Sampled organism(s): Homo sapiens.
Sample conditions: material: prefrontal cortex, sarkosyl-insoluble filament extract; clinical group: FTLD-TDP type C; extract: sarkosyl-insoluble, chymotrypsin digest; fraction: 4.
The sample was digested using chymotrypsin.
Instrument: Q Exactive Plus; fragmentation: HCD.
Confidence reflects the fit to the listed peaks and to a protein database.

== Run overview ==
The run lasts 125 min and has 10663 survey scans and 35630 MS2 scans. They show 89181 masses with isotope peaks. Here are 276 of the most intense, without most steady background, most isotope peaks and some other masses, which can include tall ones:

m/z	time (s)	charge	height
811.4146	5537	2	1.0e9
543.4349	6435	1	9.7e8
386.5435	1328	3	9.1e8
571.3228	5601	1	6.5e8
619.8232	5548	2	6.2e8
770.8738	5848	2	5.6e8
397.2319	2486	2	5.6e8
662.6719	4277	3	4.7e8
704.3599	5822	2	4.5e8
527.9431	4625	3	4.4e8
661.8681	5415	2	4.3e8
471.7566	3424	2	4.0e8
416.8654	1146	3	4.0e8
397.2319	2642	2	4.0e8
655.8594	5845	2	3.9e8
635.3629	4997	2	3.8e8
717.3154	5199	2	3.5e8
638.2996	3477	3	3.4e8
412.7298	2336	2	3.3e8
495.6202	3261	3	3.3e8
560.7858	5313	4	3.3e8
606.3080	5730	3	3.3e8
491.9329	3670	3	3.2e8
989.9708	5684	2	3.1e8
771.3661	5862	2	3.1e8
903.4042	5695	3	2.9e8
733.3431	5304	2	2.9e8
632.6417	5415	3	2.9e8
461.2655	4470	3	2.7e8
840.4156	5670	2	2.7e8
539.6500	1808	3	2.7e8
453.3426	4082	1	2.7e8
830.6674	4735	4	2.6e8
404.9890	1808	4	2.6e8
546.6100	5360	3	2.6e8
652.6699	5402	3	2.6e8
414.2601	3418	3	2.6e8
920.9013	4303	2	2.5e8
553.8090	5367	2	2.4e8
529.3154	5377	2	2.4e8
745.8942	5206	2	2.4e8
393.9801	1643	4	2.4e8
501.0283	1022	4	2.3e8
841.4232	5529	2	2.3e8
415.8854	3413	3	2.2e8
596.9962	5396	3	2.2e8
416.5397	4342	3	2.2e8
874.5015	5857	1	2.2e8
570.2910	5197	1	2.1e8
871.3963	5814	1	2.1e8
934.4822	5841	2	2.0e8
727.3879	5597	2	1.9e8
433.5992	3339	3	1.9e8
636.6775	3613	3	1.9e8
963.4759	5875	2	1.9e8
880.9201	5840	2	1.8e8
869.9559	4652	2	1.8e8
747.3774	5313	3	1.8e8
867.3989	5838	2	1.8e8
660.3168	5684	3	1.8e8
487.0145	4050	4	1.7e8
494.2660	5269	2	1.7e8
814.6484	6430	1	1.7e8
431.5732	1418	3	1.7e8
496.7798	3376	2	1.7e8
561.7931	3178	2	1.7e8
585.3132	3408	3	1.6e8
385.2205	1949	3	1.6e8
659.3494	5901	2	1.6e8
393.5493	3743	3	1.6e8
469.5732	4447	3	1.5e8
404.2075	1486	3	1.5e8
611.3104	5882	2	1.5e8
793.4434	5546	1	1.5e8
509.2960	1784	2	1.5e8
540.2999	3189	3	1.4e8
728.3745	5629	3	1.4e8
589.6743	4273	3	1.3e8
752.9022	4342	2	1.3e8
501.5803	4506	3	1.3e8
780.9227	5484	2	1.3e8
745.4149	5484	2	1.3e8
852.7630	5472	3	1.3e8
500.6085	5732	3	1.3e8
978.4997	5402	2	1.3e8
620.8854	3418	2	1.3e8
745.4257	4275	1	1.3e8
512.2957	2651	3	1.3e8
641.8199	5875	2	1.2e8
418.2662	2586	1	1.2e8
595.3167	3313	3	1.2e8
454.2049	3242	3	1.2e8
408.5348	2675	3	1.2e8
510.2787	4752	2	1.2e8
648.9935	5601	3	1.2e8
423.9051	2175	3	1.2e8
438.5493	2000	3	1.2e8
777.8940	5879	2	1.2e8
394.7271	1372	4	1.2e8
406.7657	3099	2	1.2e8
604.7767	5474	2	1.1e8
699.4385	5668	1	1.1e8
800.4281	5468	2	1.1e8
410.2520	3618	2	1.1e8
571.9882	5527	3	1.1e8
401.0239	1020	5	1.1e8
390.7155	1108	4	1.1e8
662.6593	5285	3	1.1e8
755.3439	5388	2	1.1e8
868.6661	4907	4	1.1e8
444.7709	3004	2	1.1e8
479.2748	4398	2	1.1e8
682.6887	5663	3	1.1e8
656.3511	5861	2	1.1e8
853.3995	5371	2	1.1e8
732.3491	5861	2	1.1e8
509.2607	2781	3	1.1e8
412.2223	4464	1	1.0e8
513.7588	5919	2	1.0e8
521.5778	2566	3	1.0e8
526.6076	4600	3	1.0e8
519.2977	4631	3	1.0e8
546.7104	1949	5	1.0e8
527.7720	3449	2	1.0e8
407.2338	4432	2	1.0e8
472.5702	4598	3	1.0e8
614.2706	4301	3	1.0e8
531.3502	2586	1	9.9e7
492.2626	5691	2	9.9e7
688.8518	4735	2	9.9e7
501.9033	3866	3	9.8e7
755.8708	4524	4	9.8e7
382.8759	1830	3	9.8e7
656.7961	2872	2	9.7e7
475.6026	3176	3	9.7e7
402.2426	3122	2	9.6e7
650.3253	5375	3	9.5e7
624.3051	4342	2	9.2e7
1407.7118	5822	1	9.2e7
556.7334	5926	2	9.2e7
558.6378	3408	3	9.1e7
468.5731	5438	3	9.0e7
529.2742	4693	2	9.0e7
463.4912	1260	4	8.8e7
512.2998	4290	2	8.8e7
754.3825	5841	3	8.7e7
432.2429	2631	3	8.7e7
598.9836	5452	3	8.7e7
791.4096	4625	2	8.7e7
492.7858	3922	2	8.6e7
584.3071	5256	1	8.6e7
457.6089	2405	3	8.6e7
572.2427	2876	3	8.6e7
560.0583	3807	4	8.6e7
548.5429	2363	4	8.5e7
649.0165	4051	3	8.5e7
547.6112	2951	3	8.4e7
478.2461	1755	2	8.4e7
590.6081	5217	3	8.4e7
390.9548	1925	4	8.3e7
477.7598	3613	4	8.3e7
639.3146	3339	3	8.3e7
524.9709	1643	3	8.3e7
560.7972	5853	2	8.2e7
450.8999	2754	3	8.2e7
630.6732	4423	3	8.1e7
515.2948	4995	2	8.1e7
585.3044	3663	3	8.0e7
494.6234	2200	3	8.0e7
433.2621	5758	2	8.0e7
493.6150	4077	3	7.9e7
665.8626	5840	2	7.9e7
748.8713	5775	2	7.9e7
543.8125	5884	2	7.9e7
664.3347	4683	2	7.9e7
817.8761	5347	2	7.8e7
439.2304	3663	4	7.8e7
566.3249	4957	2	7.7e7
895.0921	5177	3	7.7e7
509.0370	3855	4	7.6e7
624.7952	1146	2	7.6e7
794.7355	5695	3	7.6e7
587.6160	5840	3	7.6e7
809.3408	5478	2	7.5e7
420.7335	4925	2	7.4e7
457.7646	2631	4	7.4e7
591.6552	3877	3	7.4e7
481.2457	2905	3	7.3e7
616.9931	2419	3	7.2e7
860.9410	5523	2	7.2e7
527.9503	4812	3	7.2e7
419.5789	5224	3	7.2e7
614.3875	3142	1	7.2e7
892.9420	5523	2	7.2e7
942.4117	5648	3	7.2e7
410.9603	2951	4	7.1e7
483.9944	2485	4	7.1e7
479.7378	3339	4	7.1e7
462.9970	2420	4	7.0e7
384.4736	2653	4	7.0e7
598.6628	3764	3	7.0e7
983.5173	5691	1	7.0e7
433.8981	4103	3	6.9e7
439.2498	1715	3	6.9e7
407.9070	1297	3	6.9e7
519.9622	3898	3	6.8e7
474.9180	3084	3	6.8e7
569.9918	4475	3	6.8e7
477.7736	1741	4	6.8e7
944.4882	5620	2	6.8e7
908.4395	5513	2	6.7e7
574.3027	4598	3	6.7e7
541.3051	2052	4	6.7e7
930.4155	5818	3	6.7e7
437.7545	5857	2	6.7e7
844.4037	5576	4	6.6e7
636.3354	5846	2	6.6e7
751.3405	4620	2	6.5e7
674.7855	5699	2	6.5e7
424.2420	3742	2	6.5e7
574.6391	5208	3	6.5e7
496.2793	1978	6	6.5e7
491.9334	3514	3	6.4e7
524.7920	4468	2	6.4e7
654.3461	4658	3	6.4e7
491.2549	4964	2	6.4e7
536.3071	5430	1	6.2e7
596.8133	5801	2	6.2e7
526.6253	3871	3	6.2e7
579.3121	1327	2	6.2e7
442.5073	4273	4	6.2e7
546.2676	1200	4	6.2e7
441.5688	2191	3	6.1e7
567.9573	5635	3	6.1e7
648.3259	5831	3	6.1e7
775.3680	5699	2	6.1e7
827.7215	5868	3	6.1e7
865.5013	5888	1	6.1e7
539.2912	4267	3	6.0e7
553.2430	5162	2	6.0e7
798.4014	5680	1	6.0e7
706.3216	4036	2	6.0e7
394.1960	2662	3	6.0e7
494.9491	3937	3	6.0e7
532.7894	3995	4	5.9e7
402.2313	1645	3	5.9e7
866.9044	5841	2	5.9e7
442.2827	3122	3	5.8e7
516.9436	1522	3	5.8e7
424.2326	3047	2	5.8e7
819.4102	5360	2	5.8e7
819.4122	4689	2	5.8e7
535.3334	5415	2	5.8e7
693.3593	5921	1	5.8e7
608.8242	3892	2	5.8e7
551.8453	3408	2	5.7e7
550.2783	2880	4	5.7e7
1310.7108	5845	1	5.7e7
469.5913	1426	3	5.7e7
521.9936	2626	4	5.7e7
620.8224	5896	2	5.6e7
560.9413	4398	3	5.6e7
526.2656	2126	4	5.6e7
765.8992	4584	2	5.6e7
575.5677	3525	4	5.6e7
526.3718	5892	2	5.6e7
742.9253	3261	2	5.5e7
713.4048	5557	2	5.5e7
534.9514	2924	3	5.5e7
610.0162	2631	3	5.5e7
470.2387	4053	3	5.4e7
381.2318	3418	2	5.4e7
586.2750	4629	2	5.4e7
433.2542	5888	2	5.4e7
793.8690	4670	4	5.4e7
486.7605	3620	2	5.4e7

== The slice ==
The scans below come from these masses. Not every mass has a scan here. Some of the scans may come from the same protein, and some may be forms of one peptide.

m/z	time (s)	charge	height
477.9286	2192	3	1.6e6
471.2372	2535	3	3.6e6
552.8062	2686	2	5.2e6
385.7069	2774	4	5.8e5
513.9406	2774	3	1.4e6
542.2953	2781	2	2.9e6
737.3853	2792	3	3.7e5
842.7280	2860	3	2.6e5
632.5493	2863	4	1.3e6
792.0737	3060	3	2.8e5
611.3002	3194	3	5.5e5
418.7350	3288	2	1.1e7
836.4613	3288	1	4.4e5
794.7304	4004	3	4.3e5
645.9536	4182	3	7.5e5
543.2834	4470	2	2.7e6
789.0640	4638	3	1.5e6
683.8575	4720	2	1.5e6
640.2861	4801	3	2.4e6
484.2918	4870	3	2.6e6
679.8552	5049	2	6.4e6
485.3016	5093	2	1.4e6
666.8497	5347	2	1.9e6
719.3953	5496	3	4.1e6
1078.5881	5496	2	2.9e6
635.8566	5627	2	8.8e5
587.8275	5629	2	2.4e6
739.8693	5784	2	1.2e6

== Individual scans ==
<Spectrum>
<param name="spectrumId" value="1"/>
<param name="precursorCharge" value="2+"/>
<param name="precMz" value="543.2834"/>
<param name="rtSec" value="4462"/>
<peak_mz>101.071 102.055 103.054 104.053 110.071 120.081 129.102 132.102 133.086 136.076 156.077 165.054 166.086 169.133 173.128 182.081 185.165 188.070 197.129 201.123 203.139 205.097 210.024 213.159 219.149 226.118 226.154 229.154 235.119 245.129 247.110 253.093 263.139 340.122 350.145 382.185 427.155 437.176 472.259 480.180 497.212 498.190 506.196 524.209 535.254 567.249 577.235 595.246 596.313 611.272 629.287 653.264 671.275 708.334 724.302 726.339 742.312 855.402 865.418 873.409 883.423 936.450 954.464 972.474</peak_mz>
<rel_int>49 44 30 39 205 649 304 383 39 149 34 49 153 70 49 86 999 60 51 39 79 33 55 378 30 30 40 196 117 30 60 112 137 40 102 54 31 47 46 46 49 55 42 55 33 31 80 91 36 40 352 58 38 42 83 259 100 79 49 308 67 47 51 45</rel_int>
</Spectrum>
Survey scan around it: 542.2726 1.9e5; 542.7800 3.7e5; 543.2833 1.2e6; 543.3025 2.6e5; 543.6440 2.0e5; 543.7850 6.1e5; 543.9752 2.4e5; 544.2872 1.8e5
Interpreted peaks: y1 (132.10), y2 (203.14), y6 (629.29), y7 (726.34), y8 (873.41), y9 (972.47), b2 (213.16), b8 (883.42), b9 (954.46), y6-H2O (611.27), y7-H2O (708.33), y8-H2O (855.40), b8-H2O (865.42), b9-H2O (936.45), a2 (185.17), int. PH (235.12), int. FP (245.13), int. HD (253.09), int. HDS (340.12), int. PHD (350.15), int. FPH (382.19), int. HDSS (427.16), int. PHDS (437.18), int. FPHD (497.21), int. PHDSS (524.21), int. PHDSSA (595.25), immonium H (110.07), immonium F (120.08)
Candidate peptides:
#1 LVFPHDSSAL	secure
Source protein: TBC1 domain family member 17 (TBC1D17, Q9HA65)

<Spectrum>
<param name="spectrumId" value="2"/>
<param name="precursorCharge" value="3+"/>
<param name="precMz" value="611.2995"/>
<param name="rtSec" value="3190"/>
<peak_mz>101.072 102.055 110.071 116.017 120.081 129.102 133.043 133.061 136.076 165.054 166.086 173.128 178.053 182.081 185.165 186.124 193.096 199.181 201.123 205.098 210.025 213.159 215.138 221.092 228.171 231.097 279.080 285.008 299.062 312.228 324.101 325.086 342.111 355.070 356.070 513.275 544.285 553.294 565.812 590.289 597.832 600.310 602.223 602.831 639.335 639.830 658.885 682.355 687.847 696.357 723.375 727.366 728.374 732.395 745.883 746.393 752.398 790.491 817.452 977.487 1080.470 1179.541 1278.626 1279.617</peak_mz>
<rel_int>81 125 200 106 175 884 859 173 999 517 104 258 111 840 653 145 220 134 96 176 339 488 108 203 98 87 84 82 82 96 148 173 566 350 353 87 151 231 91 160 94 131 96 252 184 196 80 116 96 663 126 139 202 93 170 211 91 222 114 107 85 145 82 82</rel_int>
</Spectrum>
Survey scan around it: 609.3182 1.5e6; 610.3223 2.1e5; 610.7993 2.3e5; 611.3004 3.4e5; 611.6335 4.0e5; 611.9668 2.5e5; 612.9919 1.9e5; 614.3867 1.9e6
Interpreted peaks: y1 (182.08), y2 (342.11), b2 (213.16), b3 (312.23), b7 (790.49), b11++ (639.34), b12++ (696.36), y2-H2O (324.10), b10-H2O++ (565.81), b12-NH3++ (687.85), a2 (185.17), int. PC[Carbamidomethyl]TEN (602.22), immonium E (102.06), immonium H (110.07), immonium C(cam) (133.04), immonium Y (136.08)
Candidate peptides:
#1 VIVKVHNPC[Carbamidomethyl]TENVC[Carbamidomethyl]Y	secure
Source protein: Signal-induced proliferation-associated 1-like protein 2 (SIPA1L2, Q9P2F8)

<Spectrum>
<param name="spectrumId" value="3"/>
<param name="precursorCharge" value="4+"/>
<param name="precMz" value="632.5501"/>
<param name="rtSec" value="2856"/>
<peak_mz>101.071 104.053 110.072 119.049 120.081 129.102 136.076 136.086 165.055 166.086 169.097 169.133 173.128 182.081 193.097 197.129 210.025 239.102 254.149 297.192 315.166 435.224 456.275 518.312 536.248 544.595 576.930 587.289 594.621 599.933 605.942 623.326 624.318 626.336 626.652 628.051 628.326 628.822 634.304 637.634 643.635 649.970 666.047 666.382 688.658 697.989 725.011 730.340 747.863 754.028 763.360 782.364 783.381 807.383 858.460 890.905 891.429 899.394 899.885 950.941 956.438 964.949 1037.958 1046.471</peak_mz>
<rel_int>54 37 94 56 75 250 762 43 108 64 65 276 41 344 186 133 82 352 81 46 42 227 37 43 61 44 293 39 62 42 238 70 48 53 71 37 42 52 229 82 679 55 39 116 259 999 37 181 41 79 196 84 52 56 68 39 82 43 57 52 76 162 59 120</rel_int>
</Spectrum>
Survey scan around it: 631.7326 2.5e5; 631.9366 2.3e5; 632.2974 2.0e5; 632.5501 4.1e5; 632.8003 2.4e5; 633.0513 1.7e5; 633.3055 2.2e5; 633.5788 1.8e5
Interpreted peaks: y1 (182.08), y2 (239.10), y4 (435.22), b12++ (536.25), b18++ (807.38), b19+++ (576.93), b20+++ (605.94), b21++ (964.95), b21+++ (643.64), b22++ (1046.47), b22+++ (697.99), b23+++ (730.34), b24+++ (763.36), b25+++ (782.36), b14-NH3++ (634.30), b20-H2O++ (899.39), b20-NH3++ (899.89), b21-NH3++ (956.44), b22-NH3++ (1037.96), int. PV-CO (169.13), int. PV (197.13), int. PVG (254.15), immonium Q (101.07), immonium Y (136.08)
Candidate peptides:
#1 SGPGGGSRGRSDRGSGQGDSLYPVGY as its M+1 isotope	probable
Source protein: ER membrane protein complex subunit 4 (EMC4, Q5J8M3)

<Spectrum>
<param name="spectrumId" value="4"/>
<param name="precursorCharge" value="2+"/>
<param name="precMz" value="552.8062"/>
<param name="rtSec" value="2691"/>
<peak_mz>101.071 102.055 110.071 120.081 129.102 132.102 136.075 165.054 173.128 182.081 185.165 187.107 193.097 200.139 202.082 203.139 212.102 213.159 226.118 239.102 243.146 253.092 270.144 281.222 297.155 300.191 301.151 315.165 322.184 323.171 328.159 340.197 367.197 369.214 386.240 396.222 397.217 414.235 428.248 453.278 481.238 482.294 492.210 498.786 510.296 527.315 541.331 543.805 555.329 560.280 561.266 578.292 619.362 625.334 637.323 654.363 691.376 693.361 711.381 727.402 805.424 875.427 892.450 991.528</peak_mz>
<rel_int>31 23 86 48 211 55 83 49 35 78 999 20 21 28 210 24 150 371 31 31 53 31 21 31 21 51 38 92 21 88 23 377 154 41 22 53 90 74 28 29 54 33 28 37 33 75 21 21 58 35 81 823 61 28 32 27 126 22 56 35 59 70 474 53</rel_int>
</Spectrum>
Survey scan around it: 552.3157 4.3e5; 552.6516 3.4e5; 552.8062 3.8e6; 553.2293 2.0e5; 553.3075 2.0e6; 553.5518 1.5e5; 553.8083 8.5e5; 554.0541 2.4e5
Interpreted peaks: y1 (182.08), y2 (239.10), y3 (367.20), y4 (481.24), y5 (578.29), y6 (691.38), y7 (805.42), y8 (892.45), y9 (991.53), b2 (213.16), b3 (300.19), b4 (414.24), b5 (527.32), y5-NH3 (561.27), y8-NH3 (875.43), b4-H2O (396.22), b5-NH3 (510.30), a2 (185.17), a4 (386.24), precursor-H2O++ (543.81), int. VS (187.11), int. SN (202.08), int. PN (212.10), int. NK (243.15), int. SNL-H2O (297.16), int. VSN (301.15), int. SNL (315.17), int. PNK (340.20), int. PNKG (397.22), int. LPNK (453.28), immonium Y (136.08)
Candidate peptides:
#1 LVSNLPNKGY	secure
Source protein: Zinc finger protein 638 (ZNF638, Q14966)

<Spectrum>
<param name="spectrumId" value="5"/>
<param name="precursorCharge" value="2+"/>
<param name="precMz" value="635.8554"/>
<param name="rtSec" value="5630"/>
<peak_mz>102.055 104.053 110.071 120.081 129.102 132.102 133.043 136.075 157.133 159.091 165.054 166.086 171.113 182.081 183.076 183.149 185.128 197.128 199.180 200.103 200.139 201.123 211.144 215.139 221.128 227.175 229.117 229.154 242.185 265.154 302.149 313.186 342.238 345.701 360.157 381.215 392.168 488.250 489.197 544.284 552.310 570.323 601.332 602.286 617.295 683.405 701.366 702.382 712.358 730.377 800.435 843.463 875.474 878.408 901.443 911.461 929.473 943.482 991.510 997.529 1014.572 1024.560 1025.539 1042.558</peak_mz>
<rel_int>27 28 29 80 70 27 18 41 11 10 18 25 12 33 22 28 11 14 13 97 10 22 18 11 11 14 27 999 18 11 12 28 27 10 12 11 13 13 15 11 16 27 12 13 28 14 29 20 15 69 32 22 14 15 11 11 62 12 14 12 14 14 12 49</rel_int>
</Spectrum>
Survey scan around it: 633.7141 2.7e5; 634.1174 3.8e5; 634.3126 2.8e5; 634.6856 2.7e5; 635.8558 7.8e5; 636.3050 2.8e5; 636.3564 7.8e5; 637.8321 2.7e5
Interpreted peaks: y1 (132.10), y2 (229.15), y3 (342.24), b2 (200.10), b3 (313.19), b5 (570.32), b6 (701.37), b7 (800.44), b8 (929.47), b9 (1042.56), y2-H2O (211.14), b2-NH3 (183.08), b5-H2O (552.31), b8-H2O (911.46), b9-NH3 (1025.54), int. VE-CO (201.12), int. VE (229.12), int. IK (242.19), int. EMV (360.16), int. KEMV (488.25), int. EMVE (489.20), immonium E (102.06), immonium M (104.05)
Candidate peptides:
#1 AQIKEMVELPL	secure
Source protein: Transitional endoplasmic reticulum ATPase (VCP, P55072)

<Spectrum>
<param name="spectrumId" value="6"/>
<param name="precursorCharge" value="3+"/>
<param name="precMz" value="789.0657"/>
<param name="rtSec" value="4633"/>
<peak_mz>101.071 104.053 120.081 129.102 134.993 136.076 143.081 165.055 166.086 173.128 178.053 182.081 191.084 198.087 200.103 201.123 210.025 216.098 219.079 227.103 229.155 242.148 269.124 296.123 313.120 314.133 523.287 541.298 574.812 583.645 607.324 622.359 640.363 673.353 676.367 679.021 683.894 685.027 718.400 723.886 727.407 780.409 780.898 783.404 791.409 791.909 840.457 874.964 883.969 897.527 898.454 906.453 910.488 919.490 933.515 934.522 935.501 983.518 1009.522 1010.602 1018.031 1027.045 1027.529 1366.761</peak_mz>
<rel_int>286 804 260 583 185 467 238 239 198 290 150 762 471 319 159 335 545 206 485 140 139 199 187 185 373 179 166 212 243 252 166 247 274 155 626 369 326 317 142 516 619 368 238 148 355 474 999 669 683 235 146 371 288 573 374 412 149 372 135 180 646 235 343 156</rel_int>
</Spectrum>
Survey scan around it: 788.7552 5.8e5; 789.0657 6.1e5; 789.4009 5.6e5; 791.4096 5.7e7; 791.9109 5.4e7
Interpreted peaks: y1 (182.08), y2 (313.12), b2 (201.12), b8 (897.53), b9 (1010.60), b12 (1366.76), b12++ (683.89), b13++ (727.41), b15++ (840.46), b16++ (883.97), b17++ (919.49), b18++ (983.52), b19++ (1027.05), b13-H2O++ (718.40), b16-H2O++ (874.96), b17-H2O++ (910.49), b19-H2O++ (1018.03), a2 (173.13), int. SM-CO (191.08), int. QS-H2O (198.09), int. AQ (200.10), int. QS (216.10), int. SM (219.08), int. PE (227.10), int. LQ (242.15), int. SPE-H2O (296.12), int. SPE (314.13), immonium Q (101.07), immonium M (104.05), immonium Y (136.08)
Candidate peptides:
#1 ISNRNKAILQLDSPESAQSMY	secure
Source protein: Zinc finger protein 638 (ZNF638, Q14966)

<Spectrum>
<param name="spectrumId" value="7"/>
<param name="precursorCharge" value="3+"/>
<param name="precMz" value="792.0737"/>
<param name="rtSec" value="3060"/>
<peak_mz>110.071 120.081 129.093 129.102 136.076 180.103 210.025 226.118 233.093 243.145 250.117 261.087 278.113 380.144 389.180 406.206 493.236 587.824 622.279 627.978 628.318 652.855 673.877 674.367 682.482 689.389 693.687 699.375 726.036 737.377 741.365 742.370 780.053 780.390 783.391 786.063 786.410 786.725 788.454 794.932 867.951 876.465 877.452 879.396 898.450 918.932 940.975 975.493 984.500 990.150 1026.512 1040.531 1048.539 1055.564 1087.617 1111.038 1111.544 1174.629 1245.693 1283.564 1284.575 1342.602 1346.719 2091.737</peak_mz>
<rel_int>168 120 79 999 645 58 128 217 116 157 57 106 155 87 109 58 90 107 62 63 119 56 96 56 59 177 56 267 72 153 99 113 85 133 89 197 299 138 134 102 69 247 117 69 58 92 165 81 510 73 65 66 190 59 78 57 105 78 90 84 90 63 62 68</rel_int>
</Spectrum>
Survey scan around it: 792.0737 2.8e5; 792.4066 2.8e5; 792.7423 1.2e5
Interpreted peaks: y6 (689.39), y7 (788.45), y10 (1087.62), y11 (1174.63), y11++ (587.82), y12 (1245.69), y13 (1346.72), y13++ (673.88), y15++ (794.93), y16++ (876.47), y17++ (940.98), y18++ (984.50), y19++ (1048.54), y20+++ (737.38), b2 (278.11), b3 (406.21), b4 (493.24), b5 (622.28), y15-NH3++ (786.41), y16-NH3++ (867.95), y18-H2O++ (975.49), b2-NH3 (261.09), b3-NH3 (389.18), a2 (250.12), precursor-NH3+++ (786.06), int. NK (243.15), int. SEY (380.14), immonium Y (136.08)
Candidate peptides:
#1 YNKSEYIETASGNKVSRQSVL as its M+1 isotope	secure
Source protein: Dynactin subunit 5 (DCTN5, Q9BTE1)

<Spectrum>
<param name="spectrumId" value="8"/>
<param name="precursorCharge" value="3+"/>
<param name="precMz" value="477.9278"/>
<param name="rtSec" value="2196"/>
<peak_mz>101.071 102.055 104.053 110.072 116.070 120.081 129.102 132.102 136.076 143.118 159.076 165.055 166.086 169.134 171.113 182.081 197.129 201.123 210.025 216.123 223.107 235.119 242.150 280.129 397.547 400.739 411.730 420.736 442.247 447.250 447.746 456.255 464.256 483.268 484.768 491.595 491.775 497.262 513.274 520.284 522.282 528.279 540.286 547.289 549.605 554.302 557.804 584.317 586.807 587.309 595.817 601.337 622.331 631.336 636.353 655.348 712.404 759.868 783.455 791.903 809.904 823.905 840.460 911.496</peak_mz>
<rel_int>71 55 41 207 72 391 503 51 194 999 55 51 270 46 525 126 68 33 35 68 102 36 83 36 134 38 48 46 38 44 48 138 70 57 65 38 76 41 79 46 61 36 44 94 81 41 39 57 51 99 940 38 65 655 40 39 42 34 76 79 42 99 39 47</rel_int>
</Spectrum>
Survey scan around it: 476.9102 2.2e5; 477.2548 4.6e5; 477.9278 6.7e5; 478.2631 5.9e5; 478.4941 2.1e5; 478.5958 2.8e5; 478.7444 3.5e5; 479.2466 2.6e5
Interpreted peaks: y1 (166.09), y2 (223.11), y3 (280.13), y11++ (547.29), y12++ (595.82), y12+++ (397.55), y13++ (631.34), b2 (171.11), b3 (242.15), y12-H2O++ (586.81), y12-NH3++ (587.31), y13-H2O++ (622.33), a2 (143.12), int. PSRAA (483.27), int. PSRAAT (584.32), immonium Q (101.07), immonium F (120.08)
Candidate peptides:
#1 GLAPSRAATKQAGGF	favoured
#2 APSRAATKQAGGFLG	outside chance
The evidence is split between these peptides.
Source protein: Calcium load-activated calcium channel (TMCO1, Q9UM00), if the peptide is right

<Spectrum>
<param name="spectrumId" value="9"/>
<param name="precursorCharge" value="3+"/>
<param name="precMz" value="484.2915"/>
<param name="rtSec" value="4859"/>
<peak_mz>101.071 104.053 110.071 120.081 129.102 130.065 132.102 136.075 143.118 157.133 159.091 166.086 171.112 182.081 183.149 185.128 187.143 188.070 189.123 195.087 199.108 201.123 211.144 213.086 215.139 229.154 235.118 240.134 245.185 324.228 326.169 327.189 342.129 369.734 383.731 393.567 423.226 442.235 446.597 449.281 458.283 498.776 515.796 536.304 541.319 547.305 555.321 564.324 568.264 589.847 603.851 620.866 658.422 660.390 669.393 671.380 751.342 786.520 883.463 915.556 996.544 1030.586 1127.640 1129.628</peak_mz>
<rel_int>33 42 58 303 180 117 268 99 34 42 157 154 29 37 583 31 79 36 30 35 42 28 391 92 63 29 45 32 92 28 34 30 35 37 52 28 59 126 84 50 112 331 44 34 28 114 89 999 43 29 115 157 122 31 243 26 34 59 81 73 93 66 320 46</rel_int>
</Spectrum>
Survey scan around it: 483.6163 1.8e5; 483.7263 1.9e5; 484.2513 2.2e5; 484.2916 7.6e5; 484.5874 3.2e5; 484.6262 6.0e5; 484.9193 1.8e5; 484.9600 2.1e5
Interpreted peaks: y1 (132.10), y2 (245.19), y6 (658.42), y7 (786.52), y8 (915.56), y8++ (458.28), y9 (1030.59), y9++ (515.80), y10 (1127.64), y10++ (564.32), y11++ (620.87), y12++ (669.39), y12+++ (446.60), b2 (211.14), b3 (324.23), b5 (536.30), b11++ (603.85), b12++ (660.39), y8-H2O++ (449.28), y10-H2O++ (555.32), a2 (183.15), int. VA-CO (143.12), int. AI-CO (157.13), int. VA (171.11), int. AI (185.13), int. PD (213.09), int. LPD (326.17), int. PDE (342.13), int. PLPD (423.23)
Candidate peptides:
#1 IPLPDEKSRVAIL	secure
Source protein: Transitional endoplasmic reticulum ATPase (VCP, P55072)

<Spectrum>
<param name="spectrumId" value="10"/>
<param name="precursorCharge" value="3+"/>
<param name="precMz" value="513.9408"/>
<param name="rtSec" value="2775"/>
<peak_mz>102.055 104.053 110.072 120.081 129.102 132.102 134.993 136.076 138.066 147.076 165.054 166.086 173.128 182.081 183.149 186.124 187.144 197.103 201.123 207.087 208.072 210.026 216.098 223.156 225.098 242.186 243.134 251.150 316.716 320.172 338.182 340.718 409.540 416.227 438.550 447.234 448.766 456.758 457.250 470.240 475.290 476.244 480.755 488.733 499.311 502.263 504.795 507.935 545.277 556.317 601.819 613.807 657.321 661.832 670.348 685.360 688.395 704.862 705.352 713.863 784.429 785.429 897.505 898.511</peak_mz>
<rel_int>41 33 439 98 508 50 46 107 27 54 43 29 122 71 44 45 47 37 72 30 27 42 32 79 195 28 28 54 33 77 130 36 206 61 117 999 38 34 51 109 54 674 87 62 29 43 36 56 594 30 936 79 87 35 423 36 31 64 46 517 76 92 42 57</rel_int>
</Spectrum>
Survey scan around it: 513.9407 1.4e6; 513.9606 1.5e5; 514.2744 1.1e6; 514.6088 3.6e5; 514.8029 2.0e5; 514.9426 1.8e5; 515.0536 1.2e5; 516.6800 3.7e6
Interpreted peaks: y1 (132.10), y7++ (480.76), y8++ (545.28), y9++ (601.82), y10++ (670.35), y10+++ (447.23), y11++ (713.86), y11+++ (476.24), b2 (201.12), b3 (338.18), b11++ (704.86), y2-NH3 (243.13), y10-NH3++ (661.83), y11-NH3++ (705.35), b3-H2O (320.17), a2 (173.13), precursor-H2O+++ (507.94), int. SH-CO (197.10), int. SH-H2O (207.09), int. HI-CO (223.16), int. SH (225.10), int. HI (251.15), immonium E (102.06), immonium H (110.07)
Candidate peptides:
#1 ISHIEEC[Carbamidomethyl]VRRQL	secure
Source protein: Pleckstrin homology domain-containing family F member 1 (PLEKHF1, Q96S99)

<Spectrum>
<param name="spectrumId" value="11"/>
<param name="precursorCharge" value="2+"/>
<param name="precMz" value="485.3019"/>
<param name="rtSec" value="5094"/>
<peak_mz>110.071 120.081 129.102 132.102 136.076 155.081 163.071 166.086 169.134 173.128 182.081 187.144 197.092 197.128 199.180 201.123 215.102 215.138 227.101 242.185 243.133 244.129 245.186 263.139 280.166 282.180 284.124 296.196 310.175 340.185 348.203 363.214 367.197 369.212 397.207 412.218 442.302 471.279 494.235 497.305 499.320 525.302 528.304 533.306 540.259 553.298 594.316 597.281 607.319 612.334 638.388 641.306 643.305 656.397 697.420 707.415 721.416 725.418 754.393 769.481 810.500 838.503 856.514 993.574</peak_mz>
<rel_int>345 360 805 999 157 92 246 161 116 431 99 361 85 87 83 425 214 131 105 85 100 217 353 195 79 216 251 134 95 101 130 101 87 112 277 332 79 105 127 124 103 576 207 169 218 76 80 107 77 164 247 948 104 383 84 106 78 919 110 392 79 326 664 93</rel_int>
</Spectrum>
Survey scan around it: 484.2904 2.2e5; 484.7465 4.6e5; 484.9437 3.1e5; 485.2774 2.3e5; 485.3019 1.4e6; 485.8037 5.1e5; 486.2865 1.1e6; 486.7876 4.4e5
Interpreted peaks: y1 (132.10), y2 (245.19), y4 (471.28), y5 (528.30), y6 (656.40), y7 (769.48), y8 (856.51), b2 (201.12), b4 (442.30), b5 (499.32), b7 (725.42), b7++ (363.21), b8 (838.50), y6-H2O (638.39), b3-H2O (296.20), b7-H2O (707.42), a2 (173.13), a7 (697.42), int. GP (155.08), int. EL-CO (215.14), int. PE (227.10), int. IK (242.19), int. EL (243.13), int. GPE (284.12), int. PEL (340.19), int. GPEL (397.21), int. KGPE (412.22)
Candidate peptides:
#1 ISIKGPELL	secure
Source protein: Transitional endoplasmic reticulum ATPase (VCP, P55072)

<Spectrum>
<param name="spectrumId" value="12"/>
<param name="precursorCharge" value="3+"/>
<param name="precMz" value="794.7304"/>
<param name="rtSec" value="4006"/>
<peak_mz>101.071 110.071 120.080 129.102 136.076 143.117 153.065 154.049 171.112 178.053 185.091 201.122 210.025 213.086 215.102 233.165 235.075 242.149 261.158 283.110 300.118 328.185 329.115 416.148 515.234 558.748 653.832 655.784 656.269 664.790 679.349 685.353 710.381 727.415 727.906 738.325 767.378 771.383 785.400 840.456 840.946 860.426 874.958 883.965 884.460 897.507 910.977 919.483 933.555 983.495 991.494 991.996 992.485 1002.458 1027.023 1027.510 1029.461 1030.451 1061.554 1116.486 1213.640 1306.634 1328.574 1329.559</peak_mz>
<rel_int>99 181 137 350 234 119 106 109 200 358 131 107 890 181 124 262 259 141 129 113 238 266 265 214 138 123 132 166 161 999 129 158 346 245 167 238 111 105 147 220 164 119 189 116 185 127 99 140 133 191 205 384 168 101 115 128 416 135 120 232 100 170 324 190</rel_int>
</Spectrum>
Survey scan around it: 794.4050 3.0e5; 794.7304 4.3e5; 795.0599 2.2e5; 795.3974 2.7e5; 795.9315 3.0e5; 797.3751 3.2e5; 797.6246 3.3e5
Interpreted peaks: y2 (329.12), y3 (416.15), b2 (201.12), b8 (897.51), b13++ (727.42), b15++ (840.46), b16++ (883.97), b17++ (919.48), b19++ (1027.02), b16-H2O++ (874.96), b17-NH3++ (910.98), immonium Q (101.07), immonium Y (136.08), b16++ isotope (884.46)
Candidate peptides:
#1 ISNRNKAILQLDSPESAQSM[Oxidation]Y as its M+1 isotope	probable
Source protein: Zinc finger protein 638 (ZNF638, Q14966)

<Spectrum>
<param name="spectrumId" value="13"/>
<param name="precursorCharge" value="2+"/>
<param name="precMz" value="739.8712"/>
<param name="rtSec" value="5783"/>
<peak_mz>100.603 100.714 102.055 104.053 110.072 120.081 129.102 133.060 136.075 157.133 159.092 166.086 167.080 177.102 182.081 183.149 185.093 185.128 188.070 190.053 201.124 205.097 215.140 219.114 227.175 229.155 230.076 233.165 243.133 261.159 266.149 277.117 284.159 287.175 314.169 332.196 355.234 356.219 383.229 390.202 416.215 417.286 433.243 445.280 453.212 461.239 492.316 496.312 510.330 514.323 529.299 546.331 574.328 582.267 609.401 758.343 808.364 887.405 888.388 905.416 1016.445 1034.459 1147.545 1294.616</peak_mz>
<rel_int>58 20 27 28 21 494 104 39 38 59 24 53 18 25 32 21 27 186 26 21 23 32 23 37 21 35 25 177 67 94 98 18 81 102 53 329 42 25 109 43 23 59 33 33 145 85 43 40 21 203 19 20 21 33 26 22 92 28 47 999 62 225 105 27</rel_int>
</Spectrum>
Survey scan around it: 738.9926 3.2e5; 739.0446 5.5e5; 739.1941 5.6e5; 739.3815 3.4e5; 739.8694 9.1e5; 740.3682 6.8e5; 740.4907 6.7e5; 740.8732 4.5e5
Interpreted peaks: y1 (166.09), y4 (582.27), y6 (808.36), y7 (905.42), y7++ (453.21), y8 (1034.46), y9 (1147.55), y10 (1294.62), b2 (185.13), b3 (332.20), b4 (445.28), b5 (574.33), y2-H2O (277.12), y7-H2O (887.41), y7-NH3 (888.39), y8-H2O (1016.45), a2 (157.13), a4 (417.29), a5 (546.33), int. IE-CO (215.14), int. AF (219.11), int. FI-CO (233.17), int. IE (243.13), int. FI (261.16), int. FIE (390.20), int. AFIE (461.24), immonium E (102.06), immonium M (104.05), immonium F (120.08)
Candidate peptides:
#1 LAFIEPPERMEF	secure
Source protein: ER membrane protein complex subunit 4 (EMC4, Q5J8M3)

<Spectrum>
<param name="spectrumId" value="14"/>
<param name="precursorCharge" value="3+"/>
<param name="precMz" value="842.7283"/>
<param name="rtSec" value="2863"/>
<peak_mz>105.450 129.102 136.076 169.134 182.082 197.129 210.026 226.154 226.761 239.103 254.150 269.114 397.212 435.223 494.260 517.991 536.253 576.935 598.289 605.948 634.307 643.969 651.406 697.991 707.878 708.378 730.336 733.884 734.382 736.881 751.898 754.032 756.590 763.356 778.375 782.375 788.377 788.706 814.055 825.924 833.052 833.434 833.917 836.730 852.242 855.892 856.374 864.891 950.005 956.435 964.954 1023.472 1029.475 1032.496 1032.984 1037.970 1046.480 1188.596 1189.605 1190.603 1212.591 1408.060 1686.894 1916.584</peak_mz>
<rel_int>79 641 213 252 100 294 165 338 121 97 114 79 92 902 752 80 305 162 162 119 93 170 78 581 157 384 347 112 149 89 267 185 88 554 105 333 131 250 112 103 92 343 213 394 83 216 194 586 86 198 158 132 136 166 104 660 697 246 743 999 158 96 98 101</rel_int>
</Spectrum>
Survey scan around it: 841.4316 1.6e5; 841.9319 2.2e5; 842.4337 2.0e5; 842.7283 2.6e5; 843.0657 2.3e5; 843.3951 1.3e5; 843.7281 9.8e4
Interpreted peaks: y1 (182.08), y2 (239.10), y4 (435.22), y5 (598.29), b12++ (536.25), b19++ (864.89), b21++ (964.95), b22++ (1046.48), b14-NH3++ (634.31), b19-H2O++ (855.89), b19-NH3++ (856.37), b21-NH3++ (956.44), b22-NH3++ (1037.97), precursor-H2O+++ (836.73), int. PVG (254.15), immonium Y (136.08)
Candidate peptides:
#1 SGPGGGSRGRSDRGSGQGDSLYPVGY	uncertain
Source protein: ER membrane protein complex subunit 4 (EMC4, Q5J8M3), if the peptide is right

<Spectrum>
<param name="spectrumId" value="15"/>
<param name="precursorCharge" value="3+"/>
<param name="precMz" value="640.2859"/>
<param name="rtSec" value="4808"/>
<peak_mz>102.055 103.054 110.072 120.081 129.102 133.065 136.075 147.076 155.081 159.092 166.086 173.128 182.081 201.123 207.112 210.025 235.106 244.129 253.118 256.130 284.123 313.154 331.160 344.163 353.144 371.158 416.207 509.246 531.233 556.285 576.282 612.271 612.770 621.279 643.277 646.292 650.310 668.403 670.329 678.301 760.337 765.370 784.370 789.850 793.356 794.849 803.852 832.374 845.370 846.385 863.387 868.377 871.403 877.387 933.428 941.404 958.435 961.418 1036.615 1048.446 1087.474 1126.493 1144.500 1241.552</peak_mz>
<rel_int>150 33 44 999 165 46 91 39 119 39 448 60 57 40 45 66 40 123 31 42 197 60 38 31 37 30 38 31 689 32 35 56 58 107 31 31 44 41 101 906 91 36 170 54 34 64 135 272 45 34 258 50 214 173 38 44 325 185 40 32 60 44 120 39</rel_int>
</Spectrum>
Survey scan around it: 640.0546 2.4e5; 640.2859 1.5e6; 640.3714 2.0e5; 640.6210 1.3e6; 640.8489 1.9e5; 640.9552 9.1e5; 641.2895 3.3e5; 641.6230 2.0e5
Interpreted peaks: y1 (166.09), y2 (313.15), y4 (556.29), y5 (670.33), y6 (784.37), y7 (871.40), y8 (958.44), y9 (1087.47), y10 (1144.50), y11 (1241.55), y11++ (621.28), b3 (416.21), b4 (531.23), b5 (678.30), b7 (832.37), b8 (961.42), b9 (1048.45), b13++ (760.34), b14++ (803.85), b15++ (877.39), y8-NH3 (941.40), y10-H2O (1126.49), y11-H2O++ (612.27), y11-NH3++ (612.77), b14-H2O++ (794.85), b15-H2O++ (868.38), a5 (650.31), a8 (933.43), int. PG (155.08), int. SF-CO (207.11), int. SF (235.11), int. PGE (284.12), int. PGES (371.16), immonium E (102.06), immonium F (120.08)
Candidate peptides:
#1 RQMDFPGESSNNRSFF	secure
Source protein: Zinc finger protein 638 (ZNF638, Q14966)

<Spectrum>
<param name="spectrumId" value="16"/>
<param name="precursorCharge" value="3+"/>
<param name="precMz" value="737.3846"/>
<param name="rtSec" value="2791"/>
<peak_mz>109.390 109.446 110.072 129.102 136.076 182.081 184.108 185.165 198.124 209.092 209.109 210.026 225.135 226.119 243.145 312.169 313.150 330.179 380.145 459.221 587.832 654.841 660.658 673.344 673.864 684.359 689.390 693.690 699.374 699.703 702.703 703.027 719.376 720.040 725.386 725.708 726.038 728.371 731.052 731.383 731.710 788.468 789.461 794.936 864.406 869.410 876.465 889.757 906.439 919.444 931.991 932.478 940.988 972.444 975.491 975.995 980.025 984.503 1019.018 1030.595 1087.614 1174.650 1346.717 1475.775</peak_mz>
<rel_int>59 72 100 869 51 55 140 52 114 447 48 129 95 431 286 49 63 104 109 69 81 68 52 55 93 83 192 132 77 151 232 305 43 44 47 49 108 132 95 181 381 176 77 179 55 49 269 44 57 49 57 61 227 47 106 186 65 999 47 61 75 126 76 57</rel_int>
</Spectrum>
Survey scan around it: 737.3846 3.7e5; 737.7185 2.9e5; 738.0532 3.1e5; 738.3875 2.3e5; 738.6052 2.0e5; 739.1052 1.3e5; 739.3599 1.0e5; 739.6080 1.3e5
Interpreted peaks: y6 (689.39), y7 (788.47), y9 (1030.60), y10 (1087.61), y11 (1174.65), y11++ (587.83), y13 (1346.72), y13++ (673.86), y14 (1475.78), y15++ (794.94), y16++ (876.47), y17++ (940.99), y18++ (984.50), y19+++ (699.37), b2 (243.15), b3 (330.18), b4 (459.22), b7 (864.41), y17-H2O++ (931.99), y17-NH3++ (932.48), y18-H2O++ (975.49), y18-NH3++ (976.00), b2-H2O (225.14), b2-NH3 (226.12), b3-H2O (312.17), b3-NH3 (313.15), precursor-H2O+++ (731.38), precursor-NH3+++ (731.71), int. SEY (380.15), immonium Y (136.08), y19+++ isotope (699.70)
Candidate peptides:
#1 NKSEYIETASGNKVSRQSVL	secure
Source protein: Dynactin subunit 5 (DCTN5, Q9BTE1)

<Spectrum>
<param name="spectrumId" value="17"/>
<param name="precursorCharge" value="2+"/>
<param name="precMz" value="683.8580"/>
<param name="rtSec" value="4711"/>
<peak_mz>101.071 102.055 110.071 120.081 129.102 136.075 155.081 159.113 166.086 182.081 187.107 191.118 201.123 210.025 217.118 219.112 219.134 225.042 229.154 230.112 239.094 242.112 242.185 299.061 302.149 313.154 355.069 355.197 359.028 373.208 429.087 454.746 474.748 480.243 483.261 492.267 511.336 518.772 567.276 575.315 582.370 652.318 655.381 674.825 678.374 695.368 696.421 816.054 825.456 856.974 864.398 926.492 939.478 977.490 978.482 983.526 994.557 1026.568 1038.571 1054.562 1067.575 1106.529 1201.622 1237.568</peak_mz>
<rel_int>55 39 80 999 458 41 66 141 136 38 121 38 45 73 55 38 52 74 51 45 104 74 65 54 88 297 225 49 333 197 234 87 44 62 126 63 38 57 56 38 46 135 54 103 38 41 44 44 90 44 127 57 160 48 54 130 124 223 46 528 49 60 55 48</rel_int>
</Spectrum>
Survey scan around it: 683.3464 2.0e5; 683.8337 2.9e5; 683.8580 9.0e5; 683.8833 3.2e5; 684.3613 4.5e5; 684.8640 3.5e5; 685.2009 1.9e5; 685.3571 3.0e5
Interpreted peaks: y1 (166.09), y2 (313.15), b5 (511.34), b6 (582.37), b7 (696.42), b8 (825.46), b10 (983.53), b10++ (492.27), b11 (1054.56), b12 (1201.62), b9-H2O++ (454.75), b10-H2O++ (483.26), a11 (1026.57), int. TGA (230.11), immonium E (102.06), immonium F (120.08)
Candidate peptides:
#1 IARAVANETGAFF	secure
Source protein: Transitional endoplasmic reticulum ATPase (VCP, P55072)

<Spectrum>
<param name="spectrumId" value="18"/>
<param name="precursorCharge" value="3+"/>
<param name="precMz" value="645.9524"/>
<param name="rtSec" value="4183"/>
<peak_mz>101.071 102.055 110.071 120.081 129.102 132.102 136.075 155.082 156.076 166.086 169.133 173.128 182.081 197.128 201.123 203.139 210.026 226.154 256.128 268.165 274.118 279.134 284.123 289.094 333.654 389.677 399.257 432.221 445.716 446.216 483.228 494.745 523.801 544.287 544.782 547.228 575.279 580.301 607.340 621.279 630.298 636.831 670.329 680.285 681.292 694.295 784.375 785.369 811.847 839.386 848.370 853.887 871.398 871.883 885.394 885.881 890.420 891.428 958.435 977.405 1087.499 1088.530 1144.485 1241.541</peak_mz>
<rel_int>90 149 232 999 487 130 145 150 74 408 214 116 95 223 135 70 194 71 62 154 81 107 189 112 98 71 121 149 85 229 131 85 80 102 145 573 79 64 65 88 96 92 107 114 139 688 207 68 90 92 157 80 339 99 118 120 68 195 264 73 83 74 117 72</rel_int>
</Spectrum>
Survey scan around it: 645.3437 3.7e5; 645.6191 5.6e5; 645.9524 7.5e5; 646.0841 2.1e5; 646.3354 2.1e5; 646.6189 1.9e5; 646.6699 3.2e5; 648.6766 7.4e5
Interpreted peaks: y1 (166.09), y5 (670.33), y6 (784.38), y7 (871.40), y8 (958.44), y10 (1144.49), y11 (1241.54), y11++ (621.28), b4 (547.23), b4++ (274.12), b5 (694.30), b7 (848.37), b8 (977.41), b14++ (811.85), b15++ (885.39), b4-CH4SO (483.23), b5-CH4SO (630.30), int. PG (155.08), int. PGE (284.12), immonium Q (101.07), immonium E (102.06), immonium F (120.08)
Candidate peptides:
#1 RQM[Oxidation]DFPGESSNNRSFF as its M+1 isotope	secure
Source protein: Zinc finger protein 638 (ZNF638, Q14966)

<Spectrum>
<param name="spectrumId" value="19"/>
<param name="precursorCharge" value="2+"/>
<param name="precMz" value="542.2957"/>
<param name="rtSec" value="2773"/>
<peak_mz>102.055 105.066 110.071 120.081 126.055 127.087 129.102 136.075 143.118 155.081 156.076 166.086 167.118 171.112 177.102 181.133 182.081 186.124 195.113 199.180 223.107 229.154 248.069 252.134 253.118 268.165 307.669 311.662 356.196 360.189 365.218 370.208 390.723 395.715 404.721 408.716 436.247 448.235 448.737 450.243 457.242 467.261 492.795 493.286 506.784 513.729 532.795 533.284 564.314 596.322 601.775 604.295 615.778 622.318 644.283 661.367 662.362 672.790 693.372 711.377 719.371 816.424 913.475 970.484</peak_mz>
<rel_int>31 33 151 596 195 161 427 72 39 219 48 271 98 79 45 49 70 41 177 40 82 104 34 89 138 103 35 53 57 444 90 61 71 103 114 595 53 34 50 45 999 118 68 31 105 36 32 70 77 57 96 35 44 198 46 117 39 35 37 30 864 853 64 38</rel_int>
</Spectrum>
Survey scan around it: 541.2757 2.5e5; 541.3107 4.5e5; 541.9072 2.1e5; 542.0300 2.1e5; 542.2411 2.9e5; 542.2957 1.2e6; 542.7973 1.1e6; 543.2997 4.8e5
Interpreted peaks: y2 (253.12), y6 (622.32), y6++ (311.66), y7 (719.37), y7++ (360.19), y8 (816.42), y8++ (408.72), y9 (913.48), y9++ (457.24), b2 (171.11), b3 (268.17), b4 (365.22), y9-H2O++ (448.24), a2 (143.12), precursor-H2O++ (533.28), int. GP-CO (127.09), int. GP (155.08), int. PP-CO (167.12), int. GK (186.12), int. PP (195.11), int. GPP (252.13), int. PSGK (370.21), int. PPSGK (467.26), int. PPPSGK (564.31), immonium F (120.08)
Candidate peptides:
#1 LGPPPPSGKFS	secure
Source protein: Calcium load-activated calcium channel (TMCO1, Q9UM00)

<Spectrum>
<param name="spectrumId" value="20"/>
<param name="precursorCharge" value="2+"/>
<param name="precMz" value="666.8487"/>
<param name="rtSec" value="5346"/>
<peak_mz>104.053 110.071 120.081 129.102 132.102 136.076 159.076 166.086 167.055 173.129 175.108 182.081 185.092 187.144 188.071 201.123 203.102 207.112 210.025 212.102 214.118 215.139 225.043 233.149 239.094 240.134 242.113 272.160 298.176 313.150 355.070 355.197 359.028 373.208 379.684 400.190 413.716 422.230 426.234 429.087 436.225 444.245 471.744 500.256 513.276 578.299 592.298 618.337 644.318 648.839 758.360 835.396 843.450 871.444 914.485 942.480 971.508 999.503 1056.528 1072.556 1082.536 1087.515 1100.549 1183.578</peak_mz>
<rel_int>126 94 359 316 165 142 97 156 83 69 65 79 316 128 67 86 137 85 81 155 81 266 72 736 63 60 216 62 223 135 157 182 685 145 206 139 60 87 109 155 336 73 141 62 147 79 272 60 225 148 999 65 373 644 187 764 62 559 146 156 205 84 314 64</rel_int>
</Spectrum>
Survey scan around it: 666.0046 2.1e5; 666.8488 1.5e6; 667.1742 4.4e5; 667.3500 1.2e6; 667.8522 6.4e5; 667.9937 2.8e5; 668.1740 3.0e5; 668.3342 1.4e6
Interpreted peaks: y1 (132.10), y2 (233.15), b3 (400.19), b4 (513.28), b5 (644.32), b6 (758.36), b6++ (379.68), b7 (871.44), b7++ (436.23), b8 (942.48), b8++ (471.74), b9 (999.50), b9++ (500.26), b10 (1100.55), y2-H2O (215.14), y4-H2O (373.21), y5-H2O (444.25), b10-H2O (1082.54), b11-H2O (1183.58), b11-H2O++ (592.30), a7 (843.45), a8 (914.49), a9 (971.51), a10 (1072.56), int. GT (159.08), int. TT-CO (175.11), int. TT-H2O (185.09), int. TT (203.10), immonium M (104.05)
Candidate peptides:
#1 RQDLMNIAGTTL	secure
Source protein: T-complex protein 1 subunit beta (CCT2, P78371)

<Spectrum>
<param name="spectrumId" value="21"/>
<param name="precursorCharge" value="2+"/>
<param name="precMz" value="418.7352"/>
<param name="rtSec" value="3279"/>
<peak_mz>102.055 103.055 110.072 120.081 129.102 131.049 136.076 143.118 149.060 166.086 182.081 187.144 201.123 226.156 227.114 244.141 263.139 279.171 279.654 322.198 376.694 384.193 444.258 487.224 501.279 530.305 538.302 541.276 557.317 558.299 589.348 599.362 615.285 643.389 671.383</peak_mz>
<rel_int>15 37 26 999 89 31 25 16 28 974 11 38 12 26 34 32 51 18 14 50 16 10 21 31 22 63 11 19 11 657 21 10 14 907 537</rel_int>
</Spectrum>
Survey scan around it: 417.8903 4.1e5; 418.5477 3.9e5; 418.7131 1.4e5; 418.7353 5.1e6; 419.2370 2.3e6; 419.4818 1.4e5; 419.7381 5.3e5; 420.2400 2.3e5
Interpreted peaks: y1 (166.09), y2 (279.17), b2 (244.14), b4 (444.26), b5 (501.28), b6 (558.30), b6++ (279.65), b7 (671.38), b2-NH3 (227.11), b6-NH3 (541.28), a6 (530.31), a7 (643.39), int. VT (201.12), immonium F (120.08)
Candidate peptides:
#1 SRVTGGIF	probable
Source protein: Transmembrane protein 263 (TMEM263, Q8WUH6)

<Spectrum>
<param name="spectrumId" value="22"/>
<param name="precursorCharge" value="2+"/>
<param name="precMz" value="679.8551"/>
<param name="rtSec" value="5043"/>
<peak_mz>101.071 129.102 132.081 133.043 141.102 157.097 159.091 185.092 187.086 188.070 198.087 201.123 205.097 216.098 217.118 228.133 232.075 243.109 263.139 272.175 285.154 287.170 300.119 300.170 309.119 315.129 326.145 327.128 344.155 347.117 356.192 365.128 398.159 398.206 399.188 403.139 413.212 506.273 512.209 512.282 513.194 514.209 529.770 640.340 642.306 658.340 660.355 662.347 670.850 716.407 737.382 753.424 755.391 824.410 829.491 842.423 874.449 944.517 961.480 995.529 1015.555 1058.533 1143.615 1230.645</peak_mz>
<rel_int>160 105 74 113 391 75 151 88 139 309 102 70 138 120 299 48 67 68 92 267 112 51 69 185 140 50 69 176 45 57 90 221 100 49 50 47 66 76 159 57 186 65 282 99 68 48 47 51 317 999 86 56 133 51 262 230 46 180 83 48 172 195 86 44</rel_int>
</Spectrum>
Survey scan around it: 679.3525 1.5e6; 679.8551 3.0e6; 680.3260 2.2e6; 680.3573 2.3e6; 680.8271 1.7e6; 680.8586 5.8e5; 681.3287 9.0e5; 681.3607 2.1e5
Interpreted peaks: y2 (263.14), y4 (506.27), y6 (716.41), y7 (829.49), y8 (944.52), y9 (1015.56), y10 (1143.62), y11 (1230.65), b2 (216.10), b3 (344.16), b2-H2O (198.09), b3-H2O (326.15), b3-NH3 (327.13), b5-H2O (512.21), b5-NH3 (513.19), a1 (101.07), precursor-H2O++ (670.85), int. QAD (315.13)
Candidate peptides:
#1 QSQADIPIRSPF	secure
Source protein: Zinc finger protein 638 (ZNF638, Q14966)

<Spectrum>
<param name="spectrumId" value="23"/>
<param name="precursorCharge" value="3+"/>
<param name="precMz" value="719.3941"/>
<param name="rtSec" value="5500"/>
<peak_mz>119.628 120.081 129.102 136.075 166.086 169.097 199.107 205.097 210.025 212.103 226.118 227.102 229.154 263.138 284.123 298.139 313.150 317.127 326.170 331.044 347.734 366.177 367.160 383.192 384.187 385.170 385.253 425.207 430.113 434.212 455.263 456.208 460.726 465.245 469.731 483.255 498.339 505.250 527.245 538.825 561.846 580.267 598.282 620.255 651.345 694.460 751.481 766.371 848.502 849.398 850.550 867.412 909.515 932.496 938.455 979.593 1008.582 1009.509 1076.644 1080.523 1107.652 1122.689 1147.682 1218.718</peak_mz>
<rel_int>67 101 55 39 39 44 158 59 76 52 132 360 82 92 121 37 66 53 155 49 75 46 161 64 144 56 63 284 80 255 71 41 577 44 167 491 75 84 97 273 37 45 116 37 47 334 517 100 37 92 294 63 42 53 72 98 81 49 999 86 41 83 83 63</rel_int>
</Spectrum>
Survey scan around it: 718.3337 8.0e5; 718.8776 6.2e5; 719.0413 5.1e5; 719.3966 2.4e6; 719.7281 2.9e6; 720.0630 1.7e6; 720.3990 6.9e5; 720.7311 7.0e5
Interpreted peaks: y2 (229.15), y3 (385.25), y4 (498.34), y6 (694.46), y6++ (347.73), y7 (751.48), y8 (850.55), y9 (979.59), y10 (1076.64), y10++ (538.83), y11 (1147.68), y12 (1218.72), b2 (226.12), b3 (313.15), b4 (384.19), b5 (483.26), b7 (651.35), b8 (766.37), b9 (867.41), b10 (938.46), b12 (1080.52), b4-H2O (366.18), b4-NH3 (367.16), b5-H2O (465.25), a5 (455.26), int. PA (169.10), int. PE-CO (199.11), int. PE (227.10), int. PAD (284.12), int. APE (298.14), int. PEV (326.17), int. VPAD (383.19), int. PADT (385.17), int. PADTA (456.21), int. PADTAA (527.25)
Candidate peptides:
#1 PQSAVPADTAAAPEVGPVLRPL	probable
Source protein: Cysteine desulfurase (NFS1, Q9Y697)

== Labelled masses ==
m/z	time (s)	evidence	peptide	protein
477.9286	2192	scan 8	GLAPSRAATKQAGGF (uncertain)	TMCO1, if the peptide is right
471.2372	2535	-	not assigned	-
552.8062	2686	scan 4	LVSNLPNKGY	ZNF638
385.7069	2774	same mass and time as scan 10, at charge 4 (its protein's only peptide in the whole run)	ISHIEEC[Carbamidomethyl]VRRQL	PLEKHF1 (rests on one peptide)
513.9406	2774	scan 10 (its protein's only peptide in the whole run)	ISHIEEC[Carbamidomethyl]VRRQL	PLEKHF1 (rests on one peptide)
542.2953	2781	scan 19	LGPPPPSGKFS	TMCO1
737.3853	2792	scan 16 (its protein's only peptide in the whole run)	NKSEYIETASGNKVSRQSVL	DCTN5 (rests on one peptide)
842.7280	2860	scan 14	SGPGGGSRGRSDRGSGQGDSLYPVGY (uncertain)	EMC4, if the peptide is right
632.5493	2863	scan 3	SGPGGGSRGRSDRGSGQGDSLYPVGY as its M+1 isotope	EMC4
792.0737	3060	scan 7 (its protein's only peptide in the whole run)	YNKSEYIETASGNKVSRQSVL as its M+1 isotope	DCTN5 (rests on one peptide)
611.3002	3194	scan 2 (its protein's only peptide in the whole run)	VIVKVHNPC[Carbamidomethyl]TENVC[Carbamidomethyl]Y	SIPA1L2 (rests on one peptide)
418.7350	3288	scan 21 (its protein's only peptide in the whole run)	SRVTGGIF	TMEM263 (rests on one peptide)
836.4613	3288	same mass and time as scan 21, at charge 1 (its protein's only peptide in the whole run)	SRVTGGIF	TMEM263 (rests on one peptide)
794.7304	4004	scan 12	ISNRNKAILQLDSPESAQSM[Oxidation]Y as its M+1 isotope	ZNF638
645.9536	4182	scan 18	RQM[Oxidation]DFPGESSNNRSFF as its M+1 isotope	ZNF638
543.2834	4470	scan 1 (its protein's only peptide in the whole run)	LVFPHDSSAL	TBC1D17 (rests on one peptide)
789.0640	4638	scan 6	ISNRNKAILQLDSPESAQSMY	ZNF638
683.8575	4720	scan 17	IARAVANETGAFF	VCP
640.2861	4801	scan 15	RQMDFPGESSNNRSFF	ZNF638
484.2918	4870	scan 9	IPLPDEKSRVAIL	VCP
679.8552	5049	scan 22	QSQADIPIRSPF	ZNF638
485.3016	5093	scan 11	ISIKGPELL	VCP
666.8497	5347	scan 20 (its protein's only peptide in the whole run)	RQDLMNIAGTTL	CCT2 (rests on one peptide)
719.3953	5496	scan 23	PQSAVPADTAAAPEVGPVLRPL	NFS1
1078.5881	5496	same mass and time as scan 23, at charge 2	PQSAVPADTAAAPEVGPVLRPL	NFS1
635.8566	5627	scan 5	AQIKEMVELPL	VCP
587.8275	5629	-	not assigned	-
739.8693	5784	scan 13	LAFIEPPERMEF	EMC4

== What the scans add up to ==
- Scans 3 and 13: 2 peptides of ER membrane protein complex subunit 4 (EMC4, Q5J8M3). These scans cover residues 22-47 and 165-176 of its 183 residues. Scan 14 may belong here too.
- Scans 4, 6, 12, 15, 18 and 22: 4 peptides of Zinc finger protein 638 (ZNF638, Q14966). These scans cover residues 270-285, 374-385, 908-917 and 1040-1060 of its 1978 residues.
- Scans 5, 9, 11 and 17: 4 peptides of Transitional endoplasmic reticulum ATPase (VCP, P55072). These scans cover residues 214-224, 254-266, 540-548 and 645-657 of its 806 residues.
- Scans 7 and 16: 2 peptides of Dynactin subunit 5 (DCTN5, Q9BTE1). These scans cover residues 8-28 of its 182 residues.